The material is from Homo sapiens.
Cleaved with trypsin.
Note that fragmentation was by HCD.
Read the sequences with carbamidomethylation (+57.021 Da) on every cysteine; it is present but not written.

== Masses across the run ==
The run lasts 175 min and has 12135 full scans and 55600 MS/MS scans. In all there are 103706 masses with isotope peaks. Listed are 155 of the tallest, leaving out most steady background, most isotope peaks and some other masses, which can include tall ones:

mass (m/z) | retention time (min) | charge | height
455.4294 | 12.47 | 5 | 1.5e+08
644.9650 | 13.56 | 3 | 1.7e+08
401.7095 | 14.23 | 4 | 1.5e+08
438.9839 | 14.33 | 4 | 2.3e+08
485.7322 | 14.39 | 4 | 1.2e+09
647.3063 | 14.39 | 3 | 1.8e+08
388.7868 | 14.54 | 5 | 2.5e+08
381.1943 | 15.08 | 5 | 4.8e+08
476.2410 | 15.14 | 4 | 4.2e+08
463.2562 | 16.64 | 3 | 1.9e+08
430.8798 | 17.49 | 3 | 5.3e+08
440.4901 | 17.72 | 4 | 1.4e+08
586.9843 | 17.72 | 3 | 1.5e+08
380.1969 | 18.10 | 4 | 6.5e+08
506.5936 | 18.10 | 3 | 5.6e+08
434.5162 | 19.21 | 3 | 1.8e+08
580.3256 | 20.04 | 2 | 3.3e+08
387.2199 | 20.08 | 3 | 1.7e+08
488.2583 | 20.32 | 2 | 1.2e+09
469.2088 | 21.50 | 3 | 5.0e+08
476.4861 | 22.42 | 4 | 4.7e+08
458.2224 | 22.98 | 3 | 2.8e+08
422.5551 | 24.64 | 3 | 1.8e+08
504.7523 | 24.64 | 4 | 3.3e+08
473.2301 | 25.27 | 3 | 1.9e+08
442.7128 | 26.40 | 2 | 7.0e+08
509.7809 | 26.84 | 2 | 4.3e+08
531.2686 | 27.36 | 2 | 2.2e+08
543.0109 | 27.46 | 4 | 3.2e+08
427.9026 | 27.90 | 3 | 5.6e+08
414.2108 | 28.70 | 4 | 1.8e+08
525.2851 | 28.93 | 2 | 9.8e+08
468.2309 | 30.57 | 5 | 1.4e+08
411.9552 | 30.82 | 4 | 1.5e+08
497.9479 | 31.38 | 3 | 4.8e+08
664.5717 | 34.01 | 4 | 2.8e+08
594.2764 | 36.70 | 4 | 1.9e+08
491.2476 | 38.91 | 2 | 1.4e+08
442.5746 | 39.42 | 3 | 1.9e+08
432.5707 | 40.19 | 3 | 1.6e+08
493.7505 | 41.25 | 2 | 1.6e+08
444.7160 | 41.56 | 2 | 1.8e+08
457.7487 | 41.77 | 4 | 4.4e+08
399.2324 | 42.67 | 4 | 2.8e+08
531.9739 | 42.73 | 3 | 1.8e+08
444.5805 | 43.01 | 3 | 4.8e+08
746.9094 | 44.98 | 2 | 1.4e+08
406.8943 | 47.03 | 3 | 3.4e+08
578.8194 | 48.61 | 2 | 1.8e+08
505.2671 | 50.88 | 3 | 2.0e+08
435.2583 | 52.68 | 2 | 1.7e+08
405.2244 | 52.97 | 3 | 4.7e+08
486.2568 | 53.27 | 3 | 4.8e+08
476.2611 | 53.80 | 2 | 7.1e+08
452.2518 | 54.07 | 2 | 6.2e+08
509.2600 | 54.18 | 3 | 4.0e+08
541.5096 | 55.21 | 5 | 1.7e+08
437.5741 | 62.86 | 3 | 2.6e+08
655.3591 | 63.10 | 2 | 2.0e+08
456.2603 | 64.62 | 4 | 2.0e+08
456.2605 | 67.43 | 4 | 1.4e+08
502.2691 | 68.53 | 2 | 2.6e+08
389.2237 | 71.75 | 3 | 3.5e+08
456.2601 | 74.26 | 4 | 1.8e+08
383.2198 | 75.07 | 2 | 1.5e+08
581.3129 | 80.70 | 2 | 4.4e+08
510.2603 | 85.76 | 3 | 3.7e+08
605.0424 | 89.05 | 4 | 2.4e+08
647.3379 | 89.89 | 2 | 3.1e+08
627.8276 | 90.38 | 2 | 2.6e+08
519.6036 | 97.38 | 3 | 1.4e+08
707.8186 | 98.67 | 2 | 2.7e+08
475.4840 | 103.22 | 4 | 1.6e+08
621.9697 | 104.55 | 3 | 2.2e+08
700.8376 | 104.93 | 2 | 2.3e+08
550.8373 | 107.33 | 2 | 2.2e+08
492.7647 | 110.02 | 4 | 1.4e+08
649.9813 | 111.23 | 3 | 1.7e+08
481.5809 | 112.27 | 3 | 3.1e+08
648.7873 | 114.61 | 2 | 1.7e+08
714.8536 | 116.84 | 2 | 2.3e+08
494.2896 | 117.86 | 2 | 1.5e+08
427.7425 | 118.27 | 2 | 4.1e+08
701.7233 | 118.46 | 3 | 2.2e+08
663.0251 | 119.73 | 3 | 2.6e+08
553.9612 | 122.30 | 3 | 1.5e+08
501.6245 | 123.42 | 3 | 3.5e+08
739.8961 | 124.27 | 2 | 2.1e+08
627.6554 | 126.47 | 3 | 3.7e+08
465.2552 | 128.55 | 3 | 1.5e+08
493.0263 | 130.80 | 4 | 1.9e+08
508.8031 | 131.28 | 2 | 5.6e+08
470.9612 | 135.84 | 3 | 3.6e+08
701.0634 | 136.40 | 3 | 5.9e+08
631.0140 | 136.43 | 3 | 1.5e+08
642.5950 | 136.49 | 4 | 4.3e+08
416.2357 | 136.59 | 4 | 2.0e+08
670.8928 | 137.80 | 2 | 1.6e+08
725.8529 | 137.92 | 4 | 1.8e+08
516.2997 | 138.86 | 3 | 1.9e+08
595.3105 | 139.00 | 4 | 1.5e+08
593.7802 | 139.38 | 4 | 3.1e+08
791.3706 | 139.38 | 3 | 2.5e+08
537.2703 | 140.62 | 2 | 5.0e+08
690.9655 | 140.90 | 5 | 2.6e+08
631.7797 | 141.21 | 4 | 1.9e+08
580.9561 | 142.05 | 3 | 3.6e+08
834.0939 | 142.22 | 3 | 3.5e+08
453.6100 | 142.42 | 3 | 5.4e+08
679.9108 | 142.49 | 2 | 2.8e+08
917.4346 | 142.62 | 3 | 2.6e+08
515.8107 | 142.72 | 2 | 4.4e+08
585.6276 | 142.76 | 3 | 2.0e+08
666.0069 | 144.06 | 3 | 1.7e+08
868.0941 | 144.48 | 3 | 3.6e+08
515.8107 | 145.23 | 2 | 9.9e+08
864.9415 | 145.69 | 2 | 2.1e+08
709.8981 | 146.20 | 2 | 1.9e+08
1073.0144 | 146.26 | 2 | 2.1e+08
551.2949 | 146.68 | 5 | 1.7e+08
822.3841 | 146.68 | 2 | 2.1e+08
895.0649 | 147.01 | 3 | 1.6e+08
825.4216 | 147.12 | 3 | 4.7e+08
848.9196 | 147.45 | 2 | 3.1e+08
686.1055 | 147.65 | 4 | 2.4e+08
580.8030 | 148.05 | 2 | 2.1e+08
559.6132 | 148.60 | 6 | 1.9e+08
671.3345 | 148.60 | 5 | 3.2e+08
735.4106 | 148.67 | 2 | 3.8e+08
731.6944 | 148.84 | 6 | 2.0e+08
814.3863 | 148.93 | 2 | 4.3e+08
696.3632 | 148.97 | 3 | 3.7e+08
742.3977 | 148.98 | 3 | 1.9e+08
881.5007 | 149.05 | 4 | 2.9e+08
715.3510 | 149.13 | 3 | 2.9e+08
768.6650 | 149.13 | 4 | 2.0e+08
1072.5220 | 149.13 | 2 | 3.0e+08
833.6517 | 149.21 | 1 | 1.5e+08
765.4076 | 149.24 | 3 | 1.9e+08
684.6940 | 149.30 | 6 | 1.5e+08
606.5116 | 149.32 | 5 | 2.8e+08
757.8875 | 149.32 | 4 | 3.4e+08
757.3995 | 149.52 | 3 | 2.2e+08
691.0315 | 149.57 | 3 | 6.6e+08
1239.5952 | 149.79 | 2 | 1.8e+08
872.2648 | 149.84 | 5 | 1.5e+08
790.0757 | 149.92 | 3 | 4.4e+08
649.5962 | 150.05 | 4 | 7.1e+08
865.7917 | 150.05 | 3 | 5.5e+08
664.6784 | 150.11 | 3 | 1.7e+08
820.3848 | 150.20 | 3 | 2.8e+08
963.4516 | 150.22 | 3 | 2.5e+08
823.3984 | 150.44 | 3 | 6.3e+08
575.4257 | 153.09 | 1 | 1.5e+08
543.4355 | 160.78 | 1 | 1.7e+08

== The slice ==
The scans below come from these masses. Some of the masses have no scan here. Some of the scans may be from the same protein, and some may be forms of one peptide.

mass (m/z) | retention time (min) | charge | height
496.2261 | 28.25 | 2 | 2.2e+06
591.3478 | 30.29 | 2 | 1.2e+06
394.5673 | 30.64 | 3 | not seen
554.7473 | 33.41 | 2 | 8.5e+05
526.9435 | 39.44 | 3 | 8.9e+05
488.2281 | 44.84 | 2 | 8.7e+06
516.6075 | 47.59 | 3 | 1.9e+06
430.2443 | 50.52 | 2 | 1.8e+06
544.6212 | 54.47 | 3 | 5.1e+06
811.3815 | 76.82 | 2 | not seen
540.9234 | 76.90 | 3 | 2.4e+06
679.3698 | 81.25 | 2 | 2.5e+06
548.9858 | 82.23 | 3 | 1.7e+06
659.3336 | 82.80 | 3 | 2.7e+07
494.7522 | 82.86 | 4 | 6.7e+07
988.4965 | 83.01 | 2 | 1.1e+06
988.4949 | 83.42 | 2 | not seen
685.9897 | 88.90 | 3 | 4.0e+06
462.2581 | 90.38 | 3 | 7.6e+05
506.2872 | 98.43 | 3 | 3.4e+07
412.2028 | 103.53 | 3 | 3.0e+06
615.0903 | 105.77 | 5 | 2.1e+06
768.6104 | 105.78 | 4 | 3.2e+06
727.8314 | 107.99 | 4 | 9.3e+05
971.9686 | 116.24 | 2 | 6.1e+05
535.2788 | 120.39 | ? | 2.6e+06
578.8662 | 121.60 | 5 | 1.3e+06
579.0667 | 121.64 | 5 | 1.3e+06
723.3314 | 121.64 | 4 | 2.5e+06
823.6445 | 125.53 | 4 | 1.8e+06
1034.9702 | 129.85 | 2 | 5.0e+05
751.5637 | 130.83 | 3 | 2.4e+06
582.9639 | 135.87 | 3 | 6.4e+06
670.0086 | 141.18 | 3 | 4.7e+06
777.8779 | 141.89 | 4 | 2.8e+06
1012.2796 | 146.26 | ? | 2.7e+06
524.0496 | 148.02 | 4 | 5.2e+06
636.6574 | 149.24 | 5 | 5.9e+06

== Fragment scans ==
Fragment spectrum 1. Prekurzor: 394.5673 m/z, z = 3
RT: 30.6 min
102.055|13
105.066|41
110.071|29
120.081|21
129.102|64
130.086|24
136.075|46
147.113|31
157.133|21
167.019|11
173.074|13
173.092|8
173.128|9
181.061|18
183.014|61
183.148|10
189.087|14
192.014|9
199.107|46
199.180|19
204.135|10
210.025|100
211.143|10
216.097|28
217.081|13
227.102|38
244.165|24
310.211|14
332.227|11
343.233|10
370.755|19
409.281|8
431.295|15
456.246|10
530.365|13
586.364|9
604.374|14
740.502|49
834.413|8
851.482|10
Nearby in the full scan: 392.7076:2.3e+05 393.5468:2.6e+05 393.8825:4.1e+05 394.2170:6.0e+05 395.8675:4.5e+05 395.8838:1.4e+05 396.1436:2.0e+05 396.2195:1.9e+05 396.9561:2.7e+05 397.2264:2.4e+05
Sequence: SQPEPLVVKGK, 99%
Fragment ions:
mz,ion
102.055,immonium E
129.102,y1-H2O
130.086,y1-NH3
147.113,y1
204.135,y2
216.097,b2
310.211,int(PLV)
332.227,y3
370.755,y7++
409.281,int(PLVV)
431.295,y4
530.365,y5
740.502,y7

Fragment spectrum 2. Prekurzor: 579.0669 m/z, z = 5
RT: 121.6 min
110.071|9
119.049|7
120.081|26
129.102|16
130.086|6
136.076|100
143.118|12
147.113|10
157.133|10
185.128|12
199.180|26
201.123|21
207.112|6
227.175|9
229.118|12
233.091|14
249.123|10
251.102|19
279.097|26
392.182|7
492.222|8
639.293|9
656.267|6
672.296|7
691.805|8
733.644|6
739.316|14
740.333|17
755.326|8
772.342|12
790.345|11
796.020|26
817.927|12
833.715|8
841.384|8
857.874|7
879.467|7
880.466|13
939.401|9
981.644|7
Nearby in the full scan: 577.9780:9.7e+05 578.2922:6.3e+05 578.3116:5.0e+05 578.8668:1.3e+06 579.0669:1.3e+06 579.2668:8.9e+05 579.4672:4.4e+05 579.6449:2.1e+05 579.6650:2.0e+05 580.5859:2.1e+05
Sequence: YDLIAVSNHYGGMRDGHYTTFACNK as its M+1 isotope, 98%
Fragment ions:
mz,ion
110.071,immonium H
120.081,immonium F
129.102,y1-H2O
130.086,y1-NH3
136.076,immonium Y
147.113,y1
157.133,int(IA-CO)
185.128,int(IA)
199.180,int(LI-CO)
201.123,int(DL-CO)
227.175,int(LI)
229.118,int(DL)
249.123,int(TF)
251.102,a2
279.097,b2
392.182,b3
492.222,y4
639.293,y5
672.296,y17+++
739.316,y19+++
740.333,y6
772.342,y20+++
796.020,y21+++
833.715,y22+++
841.384,y7
857.874,y15++
939.401,y16++

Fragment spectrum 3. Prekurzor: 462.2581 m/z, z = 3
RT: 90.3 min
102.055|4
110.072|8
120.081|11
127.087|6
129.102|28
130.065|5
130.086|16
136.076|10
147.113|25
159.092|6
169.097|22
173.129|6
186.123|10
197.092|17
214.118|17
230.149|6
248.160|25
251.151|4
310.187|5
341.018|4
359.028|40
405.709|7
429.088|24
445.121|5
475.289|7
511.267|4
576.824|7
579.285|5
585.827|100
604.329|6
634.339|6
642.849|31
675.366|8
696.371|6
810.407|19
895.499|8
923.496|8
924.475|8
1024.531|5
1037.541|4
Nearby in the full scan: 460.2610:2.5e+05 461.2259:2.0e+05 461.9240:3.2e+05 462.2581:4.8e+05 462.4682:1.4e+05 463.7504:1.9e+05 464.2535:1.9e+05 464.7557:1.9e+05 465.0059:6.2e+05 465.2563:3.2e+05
Sequence: VNPREIAENITK as its M+1 isotope, 99%
Fragment ions:
mz,ion
102.055,immonium E
129.102,y1-H2O
130.086,y1-NH3
147.113,y1
186.123,a2
197.092,b2-NH3
214.118,b2
230.149,y2-H2O
248.160,y2
475.289,y4
576.824,y10-H2O++
579.285,b5-NH3
585.827,y10++
604.329,y5
634.339,y11-NH3++
642.849,y11++
675.366,y6
696.371,int(PREIAE)

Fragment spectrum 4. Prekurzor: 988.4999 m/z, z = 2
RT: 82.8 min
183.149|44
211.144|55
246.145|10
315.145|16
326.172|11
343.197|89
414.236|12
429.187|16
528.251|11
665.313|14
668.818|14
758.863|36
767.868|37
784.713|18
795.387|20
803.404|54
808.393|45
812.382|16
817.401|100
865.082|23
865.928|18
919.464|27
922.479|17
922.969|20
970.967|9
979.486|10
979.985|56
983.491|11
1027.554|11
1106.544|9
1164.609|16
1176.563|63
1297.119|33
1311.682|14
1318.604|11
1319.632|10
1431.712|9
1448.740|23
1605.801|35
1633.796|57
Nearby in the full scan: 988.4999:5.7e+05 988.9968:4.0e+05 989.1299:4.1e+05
Sequence: WQNVHFHRSGSPTVPIN, 99%
Fragment ions:
mz,ion
183.149,int(PI-CO)
211.144,int(PI)
246.145,y2
315.145,b2
326.172,y3-NH3
343.197,y3
429.187,b3
528.251,b4
665.313,b5
668.818,b11++
758.863,b13-H2O++
767.868,b13++
808.393,b14-H2O++
812.382,b6
817.401,b14++
865.928,b15++
979.486,prec-H2O++
979.985,prec-NH3++
1027.554,y10
1164.609,y11
1311.682,y12
1431.712,y13-NH3
1448.740,y13
1605.801,a14
1633.796,b14

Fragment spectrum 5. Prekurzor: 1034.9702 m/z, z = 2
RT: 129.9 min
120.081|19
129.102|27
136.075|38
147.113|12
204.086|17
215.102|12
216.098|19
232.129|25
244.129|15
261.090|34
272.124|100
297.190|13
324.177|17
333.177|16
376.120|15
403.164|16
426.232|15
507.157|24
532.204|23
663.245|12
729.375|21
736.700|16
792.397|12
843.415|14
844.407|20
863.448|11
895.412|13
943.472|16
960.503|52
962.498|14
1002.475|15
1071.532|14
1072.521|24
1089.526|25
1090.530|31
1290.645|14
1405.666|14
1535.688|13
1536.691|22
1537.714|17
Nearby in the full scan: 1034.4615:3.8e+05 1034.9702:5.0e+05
Sequence: unknown

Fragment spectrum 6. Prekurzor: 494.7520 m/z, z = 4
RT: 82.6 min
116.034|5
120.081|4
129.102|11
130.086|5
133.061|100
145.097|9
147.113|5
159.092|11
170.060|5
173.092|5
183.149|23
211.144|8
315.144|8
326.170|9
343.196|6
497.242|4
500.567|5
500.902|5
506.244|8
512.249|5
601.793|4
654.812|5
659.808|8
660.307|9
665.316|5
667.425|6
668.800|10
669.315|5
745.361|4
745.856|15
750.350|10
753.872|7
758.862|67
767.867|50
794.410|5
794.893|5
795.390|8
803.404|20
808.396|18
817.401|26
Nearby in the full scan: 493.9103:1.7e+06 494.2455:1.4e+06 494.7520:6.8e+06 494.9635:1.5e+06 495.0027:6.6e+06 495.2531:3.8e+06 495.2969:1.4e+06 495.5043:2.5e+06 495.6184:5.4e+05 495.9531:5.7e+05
Same neutral mass as scan 4, at another charge and at about the same time. The peaks in common include scan 4's b2, b5, b13++, b14++ and y3.
Sequence: WQNVHFHRSGSPTVPIN, 90%
Fragment ions:
mz,ion
116.034,y1-NH3
120.081,immonium F
133.061,y1
159.092,immonium W
183.149,int(PI-CO)
211.144,int(PI)
315.144,b2
326.170,y3-NH3
343.196,y3
512.249,b13+++
659.808,b11-H2O++
660.307,b11-NH3++
665.316,b5
758.862,b13-H2O++
767.867,b13++
808.396,b14-H2O++
817.401,b14++

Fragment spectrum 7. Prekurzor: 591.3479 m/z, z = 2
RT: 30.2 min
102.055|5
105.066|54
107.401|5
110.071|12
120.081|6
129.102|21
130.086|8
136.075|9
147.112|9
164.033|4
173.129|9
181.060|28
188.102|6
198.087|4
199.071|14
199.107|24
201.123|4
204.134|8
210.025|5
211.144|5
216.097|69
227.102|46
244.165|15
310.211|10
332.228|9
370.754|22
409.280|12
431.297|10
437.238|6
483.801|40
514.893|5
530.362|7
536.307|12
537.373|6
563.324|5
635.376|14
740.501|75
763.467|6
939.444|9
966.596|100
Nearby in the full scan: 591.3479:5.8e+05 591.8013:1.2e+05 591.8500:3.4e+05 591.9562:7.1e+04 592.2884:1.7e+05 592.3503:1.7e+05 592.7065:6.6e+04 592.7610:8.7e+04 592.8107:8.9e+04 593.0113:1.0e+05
The same neutral mass as scan 1, at another charge and at about the same time. The peaks in common include scan 1's b2, y1, y2, y3, y4, y5, y7 and y7++.
Sequence: SQPEPLVVKGK, 99%
Fragment ions:
mz,ion
102.055,immonium E
129.102,y1-H2O
130.086,y1-NH3
147.112,y1
188.102,a2
198.087,b2-H2O
199.071,b2-NH3
199.107,int(PE-CO)
204.134,y2
211.144,int(PL)
216.097,b2
227.102,int(PE)
310.211,int(PLV)
332.228,y3
370.754,y7++
409.280,int(PLVV)
431.297,y4
437.238,int(PEPL)
483.801,y9++
530.362,y5
536.307,int(PEPLV)
537.373,int(PLVVK)
635.376,int(PEPLVV)
740.501,y7
966.596,y9

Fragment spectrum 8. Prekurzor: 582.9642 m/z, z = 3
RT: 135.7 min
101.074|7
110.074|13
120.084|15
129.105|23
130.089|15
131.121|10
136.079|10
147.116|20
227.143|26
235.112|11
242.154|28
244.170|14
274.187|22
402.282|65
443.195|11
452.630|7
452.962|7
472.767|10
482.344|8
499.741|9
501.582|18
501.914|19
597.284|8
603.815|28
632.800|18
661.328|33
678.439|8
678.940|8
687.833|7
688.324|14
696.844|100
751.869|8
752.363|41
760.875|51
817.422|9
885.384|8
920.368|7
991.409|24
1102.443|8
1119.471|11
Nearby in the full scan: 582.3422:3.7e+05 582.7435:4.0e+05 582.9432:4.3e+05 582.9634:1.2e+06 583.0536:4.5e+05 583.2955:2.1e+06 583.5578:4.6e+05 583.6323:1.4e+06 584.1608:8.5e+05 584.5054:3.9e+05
Sequence: [Acetyl]-ALQADFDRAAEDVRK, 99%
Fragment ions:
mz,ion
402.282,y3
472.767,y8++
603.815,y10++
661.328,y11++
688.324,b6
696.844,y12++
751.869,y13-H2O++
752.363,y13-NH3++
760.875,y13++
817.422,y14++

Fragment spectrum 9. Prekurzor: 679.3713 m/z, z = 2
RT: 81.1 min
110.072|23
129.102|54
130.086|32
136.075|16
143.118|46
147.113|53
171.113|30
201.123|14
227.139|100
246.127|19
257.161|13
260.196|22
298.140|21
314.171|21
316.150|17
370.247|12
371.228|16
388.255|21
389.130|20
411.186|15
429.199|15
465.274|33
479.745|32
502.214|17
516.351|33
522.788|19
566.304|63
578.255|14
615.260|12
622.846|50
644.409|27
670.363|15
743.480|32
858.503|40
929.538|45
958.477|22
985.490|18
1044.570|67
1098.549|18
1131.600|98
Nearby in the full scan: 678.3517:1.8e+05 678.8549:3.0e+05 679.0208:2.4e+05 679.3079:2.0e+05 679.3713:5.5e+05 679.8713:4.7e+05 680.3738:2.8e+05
Sequence: [Acetyl]-ALSDADVQKQIK, 99%
Fragment ions:
mz,ion
129.102,y1-H2O
130.086,y1-NH3
147.113,y1
201.123,int(LS)
227.139,b2
257.161,int(QK)
260.196,y2
298.140,int(LSD-H2O)
314.171,b3
316.150,int(LSD)
370.247,y3-H2O
371.228,y3-NH3
388.255,y3
389.130,int(SDAD)
411.186,b4-H2O
429.199,b4
465.274,y8++
516.351,y4
522.788,y9++
566.304,y10++
615.260,b6
622.846,y11++
644.409,y5
670.363,prec-H2O++
743.480,y6
858.503,y7
929.538,y8
1044.570,y9
1098.549,b10
1131.600,y10

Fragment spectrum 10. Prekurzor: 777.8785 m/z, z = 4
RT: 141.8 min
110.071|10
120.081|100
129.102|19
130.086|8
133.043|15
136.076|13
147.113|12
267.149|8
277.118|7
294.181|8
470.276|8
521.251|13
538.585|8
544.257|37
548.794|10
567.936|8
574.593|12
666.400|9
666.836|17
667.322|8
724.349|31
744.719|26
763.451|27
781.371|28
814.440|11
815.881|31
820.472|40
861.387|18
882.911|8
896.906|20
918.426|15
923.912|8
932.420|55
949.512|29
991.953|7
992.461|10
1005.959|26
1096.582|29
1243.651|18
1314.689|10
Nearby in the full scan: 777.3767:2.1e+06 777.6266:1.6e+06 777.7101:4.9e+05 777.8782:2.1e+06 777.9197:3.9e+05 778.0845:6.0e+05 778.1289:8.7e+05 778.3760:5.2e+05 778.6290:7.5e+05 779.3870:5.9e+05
Sequence: QSRPYRLATGSDDNCAAFFEGPPFKFK as its M+2 isotope, 99%
Fragment ions:
mz,ion
120.081,immonium F
129.102,y1-H2O
130.086,y1-NH3
133.043,immonium C(cam)
136.076,immonium Y
147.113,y1
277.118,int(FE)
294.181,y2
470.276,int(PPFK)
521.251,b14+++
548.794,y9++
574.593,b15+++
666.400,y5
666.836,b12++
724.349,b13++
763.451,y6
781.371,b14++
820.472,y7
861.387,b15++
896.906,b16++
923.912,b17-NH3++
932.420,b17++
949.512,y8
1005.959,b18++
1096.582,y9
1243.651,y10
1314.689,y11

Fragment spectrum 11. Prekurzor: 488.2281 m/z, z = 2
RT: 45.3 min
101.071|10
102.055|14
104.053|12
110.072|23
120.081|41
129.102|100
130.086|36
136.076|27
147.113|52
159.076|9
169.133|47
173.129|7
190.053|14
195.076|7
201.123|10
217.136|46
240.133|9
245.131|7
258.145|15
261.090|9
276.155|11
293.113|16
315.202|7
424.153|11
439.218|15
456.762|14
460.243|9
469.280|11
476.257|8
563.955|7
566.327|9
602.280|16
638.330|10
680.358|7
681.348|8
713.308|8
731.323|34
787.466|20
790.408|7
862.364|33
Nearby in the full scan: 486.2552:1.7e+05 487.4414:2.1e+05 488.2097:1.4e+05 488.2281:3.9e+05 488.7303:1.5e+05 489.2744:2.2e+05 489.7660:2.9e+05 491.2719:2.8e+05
Sequence: IMEYYEK, 99%
Fragment ions:
mz,ion
102.055,immonium E
104.053,immonium M
129.102,y1-H2O
130.086,y1-NH3
136.076,immonium Y
147.113,y1
217.136,a2
245.131,b2
258.145,y2-H2O
261.090,int(ME)
276.155,y2
293.113,int(EY)
424.153,int(MEY)
439.218,y3
602.280,y4
713.308,y5-H2O
731.323,y5
862.364,y6

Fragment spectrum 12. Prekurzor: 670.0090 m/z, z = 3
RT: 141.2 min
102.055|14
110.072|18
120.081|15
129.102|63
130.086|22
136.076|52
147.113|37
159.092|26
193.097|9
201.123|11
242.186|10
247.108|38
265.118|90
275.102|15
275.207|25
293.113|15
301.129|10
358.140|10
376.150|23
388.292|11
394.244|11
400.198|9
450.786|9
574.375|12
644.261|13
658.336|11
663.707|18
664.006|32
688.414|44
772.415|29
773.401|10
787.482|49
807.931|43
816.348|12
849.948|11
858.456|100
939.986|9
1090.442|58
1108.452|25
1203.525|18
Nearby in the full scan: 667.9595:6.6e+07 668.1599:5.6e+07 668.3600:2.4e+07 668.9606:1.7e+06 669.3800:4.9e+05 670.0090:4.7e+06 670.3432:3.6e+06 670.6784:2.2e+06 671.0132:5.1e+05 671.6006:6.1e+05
Sequence: EYTAGREADDIVNWLKK, 99%
Fragment ions:
mz,ion
102.055,a1
129.102,y1-H2O
130.086,y1-NH3
136.076,immonium Y
147.113,y1
159.092,immonium W
242.186,int(LK)
265.118,a2
275.102,b2-H2O
275.207,y2
293.113,b2
301.129,int(NW)
376.150,b3-H2O
388.292,y3
394.244,y6++
400.198,int(VNW)
450.786,y7++
574.375,y4
664.006,prec-H2O+++
688.414,y5
772.415,y13++
787.482,y6
807.931,y14++
849.948,y15-NH3++
858.456,y15++
939.986,y16++
1090.442,b10-H2O
1108.452,b10
1203.525,b11-H2O

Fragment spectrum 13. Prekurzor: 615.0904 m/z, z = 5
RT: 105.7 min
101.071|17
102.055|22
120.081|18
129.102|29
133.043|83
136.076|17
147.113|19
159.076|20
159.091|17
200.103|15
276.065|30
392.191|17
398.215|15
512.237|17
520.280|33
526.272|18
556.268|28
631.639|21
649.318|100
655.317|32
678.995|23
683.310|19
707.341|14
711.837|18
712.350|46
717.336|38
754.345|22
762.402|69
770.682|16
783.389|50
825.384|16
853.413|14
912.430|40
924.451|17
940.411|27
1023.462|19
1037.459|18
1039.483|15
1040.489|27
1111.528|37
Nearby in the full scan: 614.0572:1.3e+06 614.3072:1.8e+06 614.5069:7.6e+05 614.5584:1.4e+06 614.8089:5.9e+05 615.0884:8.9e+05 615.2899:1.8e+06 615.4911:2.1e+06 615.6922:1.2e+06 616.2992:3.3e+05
Sequence: KEYVELCDAAGRPDQEVAQEAWQNHK, 99%
Fragment ions:
mz,ion
101.071,immonium Q
102.055,immonium E
129.102,y1-H2O
133.043,immonium C(cam)
136.076,immonium Y
147.113,y1
159.091,immonium W
200.103,int(AQ)
276.065,int(CD)
398.215,y3
512.237,y8-NH3++
520.280,b4
526.272,y4
556.268,y9++
631.639,y16+++
649.318,b5
655.317,y17+++
678.995,y18+++
712.350,y5
717.336,y19+++
762.402,b6
770.682,y20+++
783.389,y6
912.430,y7
1023.462,y8-NH3
1037.459,b8
1040.489,y8
1111.528,y9

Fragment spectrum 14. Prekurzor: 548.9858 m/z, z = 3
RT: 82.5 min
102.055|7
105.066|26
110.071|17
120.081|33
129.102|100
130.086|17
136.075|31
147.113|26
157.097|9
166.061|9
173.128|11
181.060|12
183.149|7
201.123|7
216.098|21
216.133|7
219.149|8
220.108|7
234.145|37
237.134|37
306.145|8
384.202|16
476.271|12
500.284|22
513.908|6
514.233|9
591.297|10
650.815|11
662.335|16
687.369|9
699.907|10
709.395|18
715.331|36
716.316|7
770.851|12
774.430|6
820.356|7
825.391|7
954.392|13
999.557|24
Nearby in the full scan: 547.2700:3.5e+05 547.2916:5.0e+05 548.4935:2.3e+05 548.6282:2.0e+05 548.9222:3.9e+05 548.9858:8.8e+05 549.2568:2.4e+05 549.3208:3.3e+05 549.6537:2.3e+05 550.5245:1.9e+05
Sequence: KVFASLPQVERGVSK, 90%
Fragment ions:
mz,ion
102.055,immonium E
120.081,immonium F
129.102,y1-H2O
130.086,y1-NH3
147.113,y1
216.133,y2-H2O
234.145,y2
306.145,int(FAS)
500.284,y9++
709.395,y13++
999.557,y9

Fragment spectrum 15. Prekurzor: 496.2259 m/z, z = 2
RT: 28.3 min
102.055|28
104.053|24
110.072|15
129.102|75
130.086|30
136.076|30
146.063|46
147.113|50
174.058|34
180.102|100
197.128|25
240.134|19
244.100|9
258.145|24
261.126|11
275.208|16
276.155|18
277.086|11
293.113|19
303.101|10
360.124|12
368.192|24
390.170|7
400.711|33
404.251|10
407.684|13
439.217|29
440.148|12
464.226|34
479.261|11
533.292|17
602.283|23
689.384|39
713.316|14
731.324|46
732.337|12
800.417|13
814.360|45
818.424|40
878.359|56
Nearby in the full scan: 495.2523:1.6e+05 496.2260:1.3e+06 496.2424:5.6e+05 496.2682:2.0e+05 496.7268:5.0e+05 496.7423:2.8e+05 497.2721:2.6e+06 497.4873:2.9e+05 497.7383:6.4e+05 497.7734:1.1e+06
Compared with scan 11, this peptide measures about 16.00 Da heavier. The peaks in common include that scan's y1, y2, y3, y4 and y5. Moved by the same mass: that scan's b2 to 261.126, y6 to 878.359.
Sequence: IM[Oxidation]EYYEK, 99%
Fragment ions:
mz,ion
102.055,immonium E
104.053,immonium M
129.102,y1-H2O
130.086,y1-NH3
136.076,immonium Y
147.113,y1
197.128,b2-CH4SO
258.145,y2-H2O
261.126,b2
276.155,y2
390.170,b3
439.217,y3
440.148,int(M[Oxidation]EY)
464.226,prec-CH4SO++
602.283,y4
713.316,y5-H2O
731.324,y5
814.360,y6-CH4SO
878.359,y6

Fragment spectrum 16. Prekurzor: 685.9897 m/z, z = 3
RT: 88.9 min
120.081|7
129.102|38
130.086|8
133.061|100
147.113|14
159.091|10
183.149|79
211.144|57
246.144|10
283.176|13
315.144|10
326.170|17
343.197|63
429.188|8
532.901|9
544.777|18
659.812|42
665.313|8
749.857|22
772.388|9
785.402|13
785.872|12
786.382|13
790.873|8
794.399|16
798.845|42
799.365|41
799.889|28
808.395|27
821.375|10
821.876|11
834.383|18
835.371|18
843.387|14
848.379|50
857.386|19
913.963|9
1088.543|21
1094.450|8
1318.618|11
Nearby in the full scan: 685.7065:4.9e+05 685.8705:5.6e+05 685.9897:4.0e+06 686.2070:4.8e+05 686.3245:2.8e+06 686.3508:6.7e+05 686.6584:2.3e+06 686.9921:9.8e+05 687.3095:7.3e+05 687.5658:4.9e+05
Against scan 4, this peptide measures about 79.96 Da heavier. Shared peaks include that scan's b2, b3, b5, y2 and y3. Moved by the same mass, divided by the ion's charge: that scan's b14++ to 857.386.
Sequence: WQNVHFHRSGS[Phospho]PTVPIN, 70% / WQNVHFHRS[Phospho]GSPTVPIN, 20%
These differ only in where the modification sits.
Fragment ions under the best match:
mz,ion
120.081,immonium F
133.061,y1
159.091,immonium W
183.149,int(PI-CO)
211.144,int(PI)
246.144,y2
315.144,b2
326.170,y3-NH3
343.197,y3
429.188,b3
659.812,b11-H3PO4++
665.313,b5
798.845,b13-H2O++
808.395,b14-H3PO4++
848.379,b14-H2O++
857.386,b14++
1318.618,b11-H3PO4

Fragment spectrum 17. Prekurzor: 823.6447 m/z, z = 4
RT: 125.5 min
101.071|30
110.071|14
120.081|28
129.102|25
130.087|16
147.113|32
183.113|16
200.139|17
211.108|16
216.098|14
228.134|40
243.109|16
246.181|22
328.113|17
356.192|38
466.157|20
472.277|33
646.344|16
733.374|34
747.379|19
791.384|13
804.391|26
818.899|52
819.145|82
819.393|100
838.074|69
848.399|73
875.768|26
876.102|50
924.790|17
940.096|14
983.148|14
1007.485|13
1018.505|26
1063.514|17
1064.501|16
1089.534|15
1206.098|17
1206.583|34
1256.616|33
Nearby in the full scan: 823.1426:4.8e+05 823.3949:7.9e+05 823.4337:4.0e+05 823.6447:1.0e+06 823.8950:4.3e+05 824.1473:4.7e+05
Sequence: QSESSFITGDINSSASLNREPYRETSMGVK as its M+1 isotope, 90%
Fragment ions:
mz,ion
101.071,a1
120.081,immonium F
129.102,y1-H2O
130.087,y1-NH3
147.113,y1
200.139,int(IN-CO)
216.098,b2
228.134,int(IN)
246.181,y2
328.113,b3-NH3
791.384,y29++++
804.391,y22+++
818.899,prec-H2O++++
819.145,prec-NH3++++
819.393,prec-NH3++++ isotope
838.074,y23+++
875.768,y24+++
876.102,y24+++ isotope
924.790,y25+++
1063.514,y19++
1256.616,y23++

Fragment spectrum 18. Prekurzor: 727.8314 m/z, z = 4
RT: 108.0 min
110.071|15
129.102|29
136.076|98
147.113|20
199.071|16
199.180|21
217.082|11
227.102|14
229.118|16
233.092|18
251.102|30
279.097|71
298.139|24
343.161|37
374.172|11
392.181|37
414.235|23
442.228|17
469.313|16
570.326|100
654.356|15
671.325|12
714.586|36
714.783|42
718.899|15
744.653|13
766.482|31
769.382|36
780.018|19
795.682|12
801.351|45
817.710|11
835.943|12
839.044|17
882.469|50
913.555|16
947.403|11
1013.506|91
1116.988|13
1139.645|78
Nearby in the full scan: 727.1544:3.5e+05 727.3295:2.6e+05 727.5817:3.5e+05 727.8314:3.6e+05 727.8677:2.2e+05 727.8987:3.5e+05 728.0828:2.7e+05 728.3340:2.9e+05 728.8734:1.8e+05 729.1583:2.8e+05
Sequence: YDLIAVSNHYGGM[Oxidation]RDGHYTTFACNK as its M+2 isotope, 85%
Fragment ions:
mz,ion
110.071,immonium H
129.102,y1-H2O
136.076,immonium Y
147.113,y1
251.102,a2
279.097,b2
374.172,b3-H2O
392.181,b3
744.653,y19+++
801.351,y21+++
839.044,y22+++
947.403,y16++
1013.506,b9

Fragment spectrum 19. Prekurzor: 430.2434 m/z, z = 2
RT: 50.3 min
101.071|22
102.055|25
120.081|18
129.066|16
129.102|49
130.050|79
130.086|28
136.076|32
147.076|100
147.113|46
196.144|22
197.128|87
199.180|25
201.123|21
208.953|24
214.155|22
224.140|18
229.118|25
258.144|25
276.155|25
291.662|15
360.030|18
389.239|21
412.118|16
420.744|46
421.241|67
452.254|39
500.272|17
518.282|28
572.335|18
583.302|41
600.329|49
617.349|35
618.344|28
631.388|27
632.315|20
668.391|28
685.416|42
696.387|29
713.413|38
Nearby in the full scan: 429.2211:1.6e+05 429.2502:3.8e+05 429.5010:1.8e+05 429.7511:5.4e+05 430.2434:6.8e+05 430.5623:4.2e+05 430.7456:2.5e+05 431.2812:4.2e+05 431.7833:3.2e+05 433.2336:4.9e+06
Sequence: QIRAMLQ, 95%
Fragment ions:
mz,ion
101.071,a1
129.066,y1-H2O
130.050,y1-NH3
147.076,y1
214.155,a2
224.140,b2-H2O
291.662,b5-H2O++
421.241,prec-H2O++
452.254,b4-NH3
572.335,a5
583.302,b5-NH3
600.329,b5
618.344,y5
685.416,a6
696.387,b6-NH3
713.413,b6

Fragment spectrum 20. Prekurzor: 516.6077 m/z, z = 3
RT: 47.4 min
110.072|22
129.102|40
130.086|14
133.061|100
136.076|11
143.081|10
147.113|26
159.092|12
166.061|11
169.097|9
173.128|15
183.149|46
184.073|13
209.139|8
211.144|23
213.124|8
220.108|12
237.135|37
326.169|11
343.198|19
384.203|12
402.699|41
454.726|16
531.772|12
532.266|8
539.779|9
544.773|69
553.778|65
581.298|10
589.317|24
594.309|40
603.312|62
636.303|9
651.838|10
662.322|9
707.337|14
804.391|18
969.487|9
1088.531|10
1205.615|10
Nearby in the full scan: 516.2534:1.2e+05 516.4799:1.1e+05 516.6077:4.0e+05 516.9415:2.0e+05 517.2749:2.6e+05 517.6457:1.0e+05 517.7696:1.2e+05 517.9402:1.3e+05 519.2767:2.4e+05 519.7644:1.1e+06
Against scan 6, this peptide measures about 428.18 Da lighter. Recurring here: scan 6's y1 and y3. Moved by the same mass, divided by the ion's charge: scan 6's b5 to 237.135 (b2 here), b13++ to 553.778 (b10++ here), b14++ to 603.312 (b11++ here).
Sequence: VHFHRSGSPTVPIN, 99%
Fragment ions:
mz,ion
110.072,immonium H
133.061,y1
183.149,int(PI-CO)
209.139,a2
211.144,int(PI)
237.135,b2
326.169,y3-NH3
343.198,y3
384.203,b3
402.699,b7-NH3++
454.726,b8++
544.773,b10-H2O++
553.778,b10++
594.309,b11-H2O++
603.312,b11++
651.838,b12++
804.391,b7-NH3
1088.531,b10-H2O
1205.615,b11

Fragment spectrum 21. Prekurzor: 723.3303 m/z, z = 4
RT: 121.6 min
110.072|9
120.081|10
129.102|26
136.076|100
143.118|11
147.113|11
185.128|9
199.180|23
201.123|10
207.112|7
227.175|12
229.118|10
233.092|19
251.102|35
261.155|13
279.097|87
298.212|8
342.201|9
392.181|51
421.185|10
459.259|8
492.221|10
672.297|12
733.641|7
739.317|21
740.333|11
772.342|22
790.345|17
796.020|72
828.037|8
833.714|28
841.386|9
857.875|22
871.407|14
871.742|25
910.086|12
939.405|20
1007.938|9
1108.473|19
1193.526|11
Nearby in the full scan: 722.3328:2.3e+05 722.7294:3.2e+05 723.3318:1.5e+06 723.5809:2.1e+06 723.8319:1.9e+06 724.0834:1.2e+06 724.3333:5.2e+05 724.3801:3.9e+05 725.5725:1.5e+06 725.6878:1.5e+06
Sequence: YDLIAVSNHYGGMRDGHYTTFACNK, 99%
Fragment ions:
mz,ion
110.072,immonium H
120.081,immonium F
129.102,y1-H2O
136.076,immonium Y
147.113,y1
185.128,int(IA)
199.180,int(LI-CO)
201.123,int(DL-CO)
227.175,int(LI)
229.118,int(DL)
251.102,a2
261.155,y2
279.097,b2
298.212,int(LIA)
342.201,int(DLI)
392.181,b3
421.185,y3
492.221,y4
672.297,y17+++
739.317,y19+++
740.333,y6
772.342,y20+++
796.020,y21+++
833.714,y22+++
841.386,y7
857.875,y15++
871.407,y23+++
871.742,y23+++ isotope
939.405,y16++
1007.938,y17++
1108.473,y19++
1193.526,y21++

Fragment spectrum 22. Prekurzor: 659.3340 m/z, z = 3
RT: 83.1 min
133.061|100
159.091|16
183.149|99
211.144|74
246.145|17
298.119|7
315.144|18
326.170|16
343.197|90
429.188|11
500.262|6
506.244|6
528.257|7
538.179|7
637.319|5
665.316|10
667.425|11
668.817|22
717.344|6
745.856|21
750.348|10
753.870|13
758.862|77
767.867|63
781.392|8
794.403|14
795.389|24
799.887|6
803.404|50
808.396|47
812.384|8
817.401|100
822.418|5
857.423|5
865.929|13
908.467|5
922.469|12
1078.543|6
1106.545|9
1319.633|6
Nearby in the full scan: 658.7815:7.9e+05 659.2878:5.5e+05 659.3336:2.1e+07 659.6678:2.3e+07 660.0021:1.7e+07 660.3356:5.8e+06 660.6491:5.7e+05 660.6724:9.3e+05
Same neutral mass as scan 6, at another charge and at about the same time. Recurring here: scan 6's b2, b5, b13++, b14++, y1 and y3.
Sequence: WQNVHFHRSGSPTVPIN, 99%
Fragment ions:
mz,ion
133.061,y1
159.091,immonium W
183.149,int(PI-CO)
211.144,int(PI)
246.145,y2
298.119,b2-NH3
315.144,b2
326.170,y3-NH3
343.197,y3
429.188,b3
500.262,a4
528.257,b4
637.319,a5
665.316,b5
668.817,b11++
717.344,b12++
758.862,b13-H2O++
767.867,b13++
808.396,b14-H2O++
812.384,b6
817.401,b14++
822.418,y15-H2O++
857.423,b15-NH3++
865.929,b15++
922.469,b16++

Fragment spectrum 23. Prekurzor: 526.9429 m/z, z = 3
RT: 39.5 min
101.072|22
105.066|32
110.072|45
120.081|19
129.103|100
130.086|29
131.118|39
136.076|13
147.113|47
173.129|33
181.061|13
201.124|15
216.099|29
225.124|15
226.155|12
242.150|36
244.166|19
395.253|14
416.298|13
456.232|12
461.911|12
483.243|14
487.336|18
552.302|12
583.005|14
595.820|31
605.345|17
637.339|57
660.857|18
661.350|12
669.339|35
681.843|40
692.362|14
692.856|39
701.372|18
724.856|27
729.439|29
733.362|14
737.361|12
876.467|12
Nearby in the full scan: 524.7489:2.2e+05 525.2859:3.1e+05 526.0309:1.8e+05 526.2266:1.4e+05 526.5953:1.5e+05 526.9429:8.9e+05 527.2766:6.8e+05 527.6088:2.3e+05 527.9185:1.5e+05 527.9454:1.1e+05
Sequence: IQM[Oxidation]SNLM[Oxidation]NQARLK, 99%
Fragment ions:
mz,ion
101.072,immonium Q
129.103,y1-H2O
130.086,y1-NH3
147.113,y1
225.124,b2-NH3
242.150,b2
416.298,y3
487.336,y4
552.302,y9++
595.820,y10++
637.339,y11-CH4SO++
669.339,y11++
701.372,y12-CH4SO++
724.856,y12-NH3++
729.439,y6
733.362,y12++
876.467,y7

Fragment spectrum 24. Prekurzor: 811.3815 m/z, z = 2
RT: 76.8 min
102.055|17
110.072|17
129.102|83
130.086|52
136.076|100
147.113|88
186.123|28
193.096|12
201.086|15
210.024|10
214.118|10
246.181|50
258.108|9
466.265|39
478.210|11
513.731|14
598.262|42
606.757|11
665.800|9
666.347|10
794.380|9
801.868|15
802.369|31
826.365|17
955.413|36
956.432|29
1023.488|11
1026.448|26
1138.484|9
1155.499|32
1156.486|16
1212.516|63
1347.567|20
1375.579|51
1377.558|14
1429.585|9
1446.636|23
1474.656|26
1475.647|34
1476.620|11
Sequence: RYYDEVEAEGYVK as its M+1 isotope, 99%
Fragment ions:
mz,ion
102.055,immonium E
129.102,y1-H2O
130.086,y1-NH3
136.076,immonium Y
147.113,y1
201.086,int(EA)
246.181,y2
258.108,int(AEG)
466.265,y4
478.210,b7++
513.731,b8++
598.262,b4
606.757,b10++
666.347,y6
801.868,prec-H2O++
802.369,prec-NH3++
826.365,b6
955.413,b7
1023.488,y9
1026.448,b8
1138.484,b9-NH3
1155.499,b9
1212.516,b10
1375.579,b11
1446.636,y12-H2O
1474.656,b12

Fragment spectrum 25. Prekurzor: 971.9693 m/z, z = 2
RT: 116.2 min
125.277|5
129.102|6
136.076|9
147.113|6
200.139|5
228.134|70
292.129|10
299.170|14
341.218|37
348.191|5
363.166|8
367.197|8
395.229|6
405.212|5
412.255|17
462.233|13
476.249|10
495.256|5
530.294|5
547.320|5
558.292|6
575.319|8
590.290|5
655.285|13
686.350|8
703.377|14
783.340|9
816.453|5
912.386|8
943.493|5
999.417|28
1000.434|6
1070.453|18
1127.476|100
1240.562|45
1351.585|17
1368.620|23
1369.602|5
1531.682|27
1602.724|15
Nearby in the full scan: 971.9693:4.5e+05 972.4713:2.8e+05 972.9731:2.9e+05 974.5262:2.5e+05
Sequence: LNIAYQIGASEQCQGYK, 99%
Fragment ions:
mz,ion
129.102,y1-H2O
136.076,immonium Y
147.113,y1
200.139,a2
228.134,b2
292.129,int(YQ)
299.170,int(NIA)
341.218,b3
348.191,int(IAY)
363.166,int(AYQ)
367.197,y3
395.229,b4-NH3
405.212,int(YQI)
412.255,b4
462.233,int(NIAY)
476.249,int(IAYQ)
495.256,y4
547.320,a5
558.292,b5-NH3
575.319,b5
655.285,y5
686.350,b6-NH3
703.377,b6
783.340,y6
816.453,b7
912.386,y7
999.417,y8
1070.453,y9
1127.476,y10
1240.562,y11
1351.585,y12-NH3
1368.620,y12
1531.682,y13
1602.724,y14

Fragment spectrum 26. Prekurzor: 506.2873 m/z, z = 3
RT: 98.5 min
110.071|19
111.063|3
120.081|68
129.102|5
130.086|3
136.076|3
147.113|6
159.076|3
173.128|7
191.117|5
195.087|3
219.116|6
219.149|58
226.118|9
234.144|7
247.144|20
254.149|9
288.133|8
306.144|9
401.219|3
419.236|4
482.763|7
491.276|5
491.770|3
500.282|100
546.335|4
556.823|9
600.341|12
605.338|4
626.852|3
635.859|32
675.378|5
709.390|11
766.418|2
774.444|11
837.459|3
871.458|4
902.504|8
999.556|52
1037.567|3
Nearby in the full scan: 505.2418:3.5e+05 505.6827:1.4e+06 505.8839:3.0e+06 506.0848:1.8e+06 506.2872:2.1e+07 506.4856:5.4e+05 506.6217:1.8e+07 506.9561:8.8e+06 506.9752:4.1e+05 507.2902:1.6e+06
Relative to scan 14, this peptide measures about 128.10 Da lighter. Shared peaks include that scan's y1, y2, y9, y9++ and y13++.
Sequence: VFASLPQVERGVSK, 99%
Fragment ions:
mz,ion
120.081,immonium F
129.102,y1-H2O
130.086,y1-NH3
147.113,y1
159.076,int(AS)
219.149,a2
226.118,int(PQ)
234.144,y2
247.144,b2
288.133,int(FAS-H2O)
306.144,int(FAS)
491.276,y9-H2O++
491.770,y9-NH3++
500.282,y9++
546.335,y5
556.823,y10++
600.341,y11++
626.852,y12-H2O++
635.859,y12++
675.378,y6
709.390,y13++
774.444,y7
902.504,y8
999.556,y9

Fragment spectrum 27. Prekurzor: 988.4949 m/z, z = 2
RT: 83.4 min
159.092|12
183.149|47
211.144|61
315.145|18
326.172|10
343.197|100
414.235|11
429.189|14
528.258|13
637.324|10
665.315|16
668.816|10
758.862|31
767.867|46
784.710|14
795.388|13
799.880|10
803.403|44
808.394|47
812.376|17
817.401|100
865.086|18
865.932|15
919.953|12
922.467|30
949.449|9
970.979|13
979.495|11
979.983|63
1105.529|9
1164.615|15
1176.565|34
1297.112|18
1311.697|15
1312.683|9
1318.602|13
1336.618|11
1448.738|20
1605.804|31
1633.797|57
Same neutral mass as scan 6, in a different charge state. The peaks in common include scan 6's b2, b5, b13++, b14++ and y3.
Sequence: WQNVHFHRSGSPTVPIN, 99%
Fragment ions:
mz,ion
159.092,immonium W
183.149,int(PI-CO)
211.144,int(PI)
315.145,b2
326.172,y3-NH3
343.197,y3
429.189,b3
528.258,b4
637.324,a5
665.315,b5
668.816,b11++
758.862,b13-H2O++
767.867,b13++
808.394,b14-H2O++
812.376,b6
817.401,b14++
865.932,b15++
922.467,b16++
949.449,b7
979.495,prec-H2O++
979.983,prec-NH3++
1105.529,b8
1164.615,y11
1311.697,y12
1318.602,b11-H2O
1336.618,b11
1448.738,y13
1605.804,a14
1633.797,b14

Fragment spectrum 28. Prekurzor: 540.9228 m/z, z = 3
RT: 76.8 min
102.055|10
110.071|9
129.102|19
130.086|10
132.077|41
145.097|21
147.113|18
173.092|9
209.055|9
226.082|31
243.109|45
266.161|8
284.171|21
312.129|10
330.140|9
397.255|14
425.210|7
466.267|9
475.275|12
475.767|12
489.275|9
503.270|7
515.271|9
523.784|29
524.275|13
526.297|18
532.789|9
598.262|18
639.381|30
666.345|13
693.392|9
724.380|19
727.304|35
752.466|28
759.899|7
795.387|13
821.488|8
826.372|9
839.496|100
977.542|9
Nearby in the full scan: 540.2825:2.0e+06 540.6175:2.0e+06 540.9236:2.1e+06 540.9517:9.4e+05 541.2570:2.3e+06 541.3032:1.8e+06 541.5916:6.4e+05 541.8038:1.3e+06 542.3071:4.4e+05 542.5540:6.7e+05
Sequence: RYYDEVEAEGYVK, 99%
Fragment ions:
mz,ion
102.055,immonium E
129.102,y1-H2O
130.086,y1-NH3
147.113,y1
466.267,y4
598.262,b4
666.345,y6
727.304,b5
795.387,y7
826.372,b6

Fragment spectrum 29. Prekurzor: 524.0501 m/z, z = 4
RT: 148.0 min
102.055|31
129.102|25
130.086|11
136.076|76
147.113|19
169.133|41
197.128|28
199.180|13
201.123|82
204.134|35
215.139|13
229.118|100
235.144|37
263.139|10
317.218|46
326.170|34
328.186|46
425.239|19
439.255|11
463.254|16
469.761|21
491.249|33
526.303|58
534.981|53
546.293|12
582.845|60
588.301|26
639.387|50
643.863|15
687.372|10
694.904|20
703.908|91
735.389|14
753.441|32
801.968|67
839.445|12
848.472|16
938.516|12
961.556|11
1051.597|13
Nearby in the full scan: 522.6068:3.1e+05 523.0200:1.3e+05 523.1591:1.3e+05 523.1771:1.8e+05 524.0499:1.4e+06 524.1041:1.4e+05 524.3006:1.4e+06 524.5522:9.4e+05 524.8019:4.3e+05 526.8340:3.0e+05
Sequence: VEVYPVELLLVRHNDLGK, 99%
Fragment ions:
mz,ion
102.055,immonium E
129.102,y1-H2O
130.086,y1-NH3
136.076,immonium Y
147.113,y1
169.133,int(PV-CO)
197.128,int(PV)
201.123,a2
204.134,y2
229.118,b2
235.144,int(VY-CO)
263.139,int(VY)
317.218,y3
326.170,int(PVE)
328.186,b3
439.255,int(PVEL)
463.254,a4
469.761,y8++
491.249,b4
526.303,y9++
534.981,y14+++
546.293,y5
582.845,y10++
588.301,b5
639.387,y11++
687.372,b6
694.904,y12-H2O++
703.908,y12++
753.441,y13++
801.968,y14++
839.445,y7
938.516,y8
1051.597,y9

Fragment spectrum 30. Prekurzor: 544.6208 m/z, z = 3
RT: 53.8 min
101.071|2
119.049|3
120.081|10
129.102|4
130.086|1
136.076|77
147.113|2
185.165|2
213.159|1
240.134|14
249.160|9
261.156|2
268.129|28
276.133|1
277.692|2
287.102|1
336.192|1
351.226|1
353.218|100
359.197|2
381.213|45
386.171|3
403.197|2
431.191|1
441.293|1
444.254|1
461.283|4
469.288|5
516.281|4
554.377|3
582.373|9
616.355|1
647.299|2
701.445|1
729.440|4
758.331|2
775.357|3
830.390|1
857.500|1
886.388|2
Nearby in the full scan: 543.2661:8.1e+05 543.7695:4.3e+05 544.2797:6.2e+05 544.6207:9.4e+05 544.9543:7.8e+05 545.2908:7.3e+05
Sequence: GGRVVIFQQEQENK, 90%
Fragment ions:
mz,ion
101.071,immonium Q
120.081,immonium F
129.102,y1-H2O
130.086,y1-NH3
147.113,y1
261.156,y2
441.293,a5
469.288,b5
554.377,a6
582.373,b6
647.299,y5
701.445,a7
729.440,b7
758.331,y6-NH3
775.357,y6
857.500,b8
886.388,y7-NH3

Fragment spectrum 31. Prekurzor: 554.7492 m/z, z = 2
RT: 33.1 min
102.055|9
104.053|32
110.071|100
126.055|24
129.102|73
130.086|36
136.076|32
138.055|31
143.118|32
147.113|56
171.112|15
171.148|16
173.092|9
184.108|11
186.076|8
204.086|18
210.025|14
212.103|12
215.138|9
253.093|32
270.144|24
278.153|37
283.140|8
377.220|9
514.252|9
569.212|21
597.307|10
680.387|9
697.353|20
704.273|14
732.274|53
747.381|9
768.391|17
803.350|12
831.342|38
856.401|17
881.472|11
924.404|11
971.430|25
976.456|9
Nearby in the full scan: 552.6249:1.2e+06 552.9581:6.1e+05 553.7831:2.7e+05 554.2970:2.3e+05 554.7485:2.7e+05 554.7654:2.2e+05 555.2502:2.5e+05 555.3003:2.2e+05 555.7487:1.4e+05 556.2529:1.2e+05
Sequence: HDCVGYVMK, 99%
Fragment ions:
mz,ion
104.053,immonium M
110.071,immonium H
129.102,y1-H2O
130.086,y1-NH3
136.076,immonium Y
147.113,y1
253.093,b2
278.153,y2
377.220,y3
569.212,b5
597.307,y5
732.274,b6
803.350,a7
831.342,b7
856.401,y7
971.430,y8

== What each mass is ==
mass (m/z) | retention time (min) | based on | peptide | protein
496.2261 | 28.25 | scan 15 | IM[Oxidation]EYYEK | ATP6V1E1 (or a close relative)
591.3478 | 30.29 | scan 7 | SQPEPLVVKGK | SELENBP1
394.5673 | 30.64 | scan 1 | SQPEPLVVKGK | SELENBP1
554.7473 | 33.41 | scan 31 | HDCVGYVMK | USP11
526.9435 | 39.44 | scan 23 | IQM[Oxidation]SNLM[Oxidation]NQARLK | ATP6V1E1
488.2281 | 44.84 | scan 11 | IMEYYEK | ATP6V1E1 (or a close relative)
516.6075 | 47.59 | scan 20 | VHFHRSGSPTVPIN | CAMK2D
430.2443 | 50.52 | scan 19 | QIRAMLQ | CYRIA
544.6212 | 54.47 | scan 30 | GGRVVIFQQEQENK | PPP2R2A
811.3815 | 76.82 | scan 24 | RYYDEVEAEGYVK as its M+1 isotope | USP11
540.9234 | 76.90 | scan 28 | RYYDEVEAEGYVK | USP11
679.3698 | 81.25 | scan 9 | [Acetyl]-ALSDADVQKQIK | ATP6V1E1
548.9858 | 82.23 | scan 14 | KVFASLPQVERGVSK | WDR1
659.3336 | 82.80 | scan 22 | WQNVHFHRSGSPTVPIN | CAMK2D
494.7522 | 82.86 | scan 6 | WQNVHFHRSGSPTVPIN | CAMK2D
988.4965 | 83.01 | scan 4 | WQNVHFHRSGSPTVPIN | CAMK2D
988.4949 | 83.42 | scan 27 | WQNVHFHRSGSPTVPIN | CAMK2D
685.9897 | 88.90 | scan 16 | WQNVHFHRSGS[Phospho]PTVPIN (site uncertain) | CAMK2D
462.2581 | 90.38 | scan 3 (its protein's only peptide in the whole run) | VNPREIAENITK as its M+1 isotope | RARS1 (rests on one peptide)
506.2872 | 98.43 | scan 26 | VFASLPQVERGVSK | WDR1
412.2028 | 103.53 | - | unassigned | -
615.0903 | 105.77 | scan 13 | KEYVELCDAAGRPDQEVAQEAWQNHK | USP11
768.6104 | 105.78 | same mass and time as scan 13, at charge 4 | KEYVELCDAAGRPDQEVAQEAWQNHK | USP11
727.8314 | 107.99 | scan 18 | YDLIAVSNHYGGM[Oxidation]RDGHYTTFACNK as its M+2 isotope | USP11
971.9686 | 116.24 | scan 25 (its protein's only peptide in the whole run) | LNIAYQIGASEQCQGYK | ADGRL3 (rests on one peptide)
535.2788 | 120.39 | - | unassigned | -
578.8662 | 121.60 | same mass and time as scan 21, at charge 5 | YDLIAVSNHYGGMRDGHYTTFACNK | USP11
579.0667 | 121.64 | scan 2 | YDLIAVSNHYGGMRDGHYTTFACNK as its M+1 isotope | USP11
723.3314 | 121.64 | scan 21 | YDLIAVSNHYGGMRDGHYTTFACNK | USP11
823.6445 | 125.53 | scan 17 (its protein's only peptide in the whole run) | QSESSFITGDINSSASLNREPYRETSMGVK as its M+1 isotope | ADGRL3 (rests on one peptide)
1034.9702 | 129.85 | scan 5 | unassigned | -
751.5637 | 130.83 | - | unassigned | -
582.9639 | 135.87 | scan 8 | [Acetyl]-ALQADFDRAAEDVRK | ACBD7
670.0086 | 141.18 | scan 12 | EYTAGREADDIVNWLKK | P4HB
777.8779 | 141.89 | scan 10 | QSRPYRLATGSDDNCAAFFEGPPFKFK as its M+2 isotope | WDR1
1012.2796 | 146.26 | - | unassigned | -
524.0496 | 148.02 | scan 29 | VEVYPVELLLVRHNDLGK | USP11
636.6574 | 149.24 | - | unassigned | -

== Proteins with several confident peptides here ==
- Scans 2, 13, 18, 21, 24, 28, 29 and 31: 5 peptides of Ubiquitin carboxyl-terminal hydrolase 11 (USP11, P51784). These scans cover residues 192-209, 422-447, 754-775 and 872-896 of its 963 residues.
- Scans 4, 6, 16, 20, 22 and 27: 2 peptides of Isoform Delta 12 of Calcium/calmodulin-dependent protein kinase type II subunit delta (CAMK2D, Q13557-12). These scans cover residues 462-478 of its 478 residues.
- Scans 9, 11, 15 and 23: 3 peptides of V-type proton ATPase subunit E 1 (ATP6V1E1, P36543). These scans cover residues 2-13, 53-59 and 70-82 of its 226 residues. 1 of the peptides could also come from a close relative.
- Scans 10, 14 and 26: 3 peptides of WD repeat-containing protein 1 (WDR1, O75083). These scans cover residues 7-21 and 156-182 of its 606 residues.
- Scans 17 and 25: 2 peptides of Isoform 2 of Adhesion G protein-coupled receptor L3 (ADGRL3, Q9HAR2-2). These scans cover residues 1185-1231 of its 1240 residues.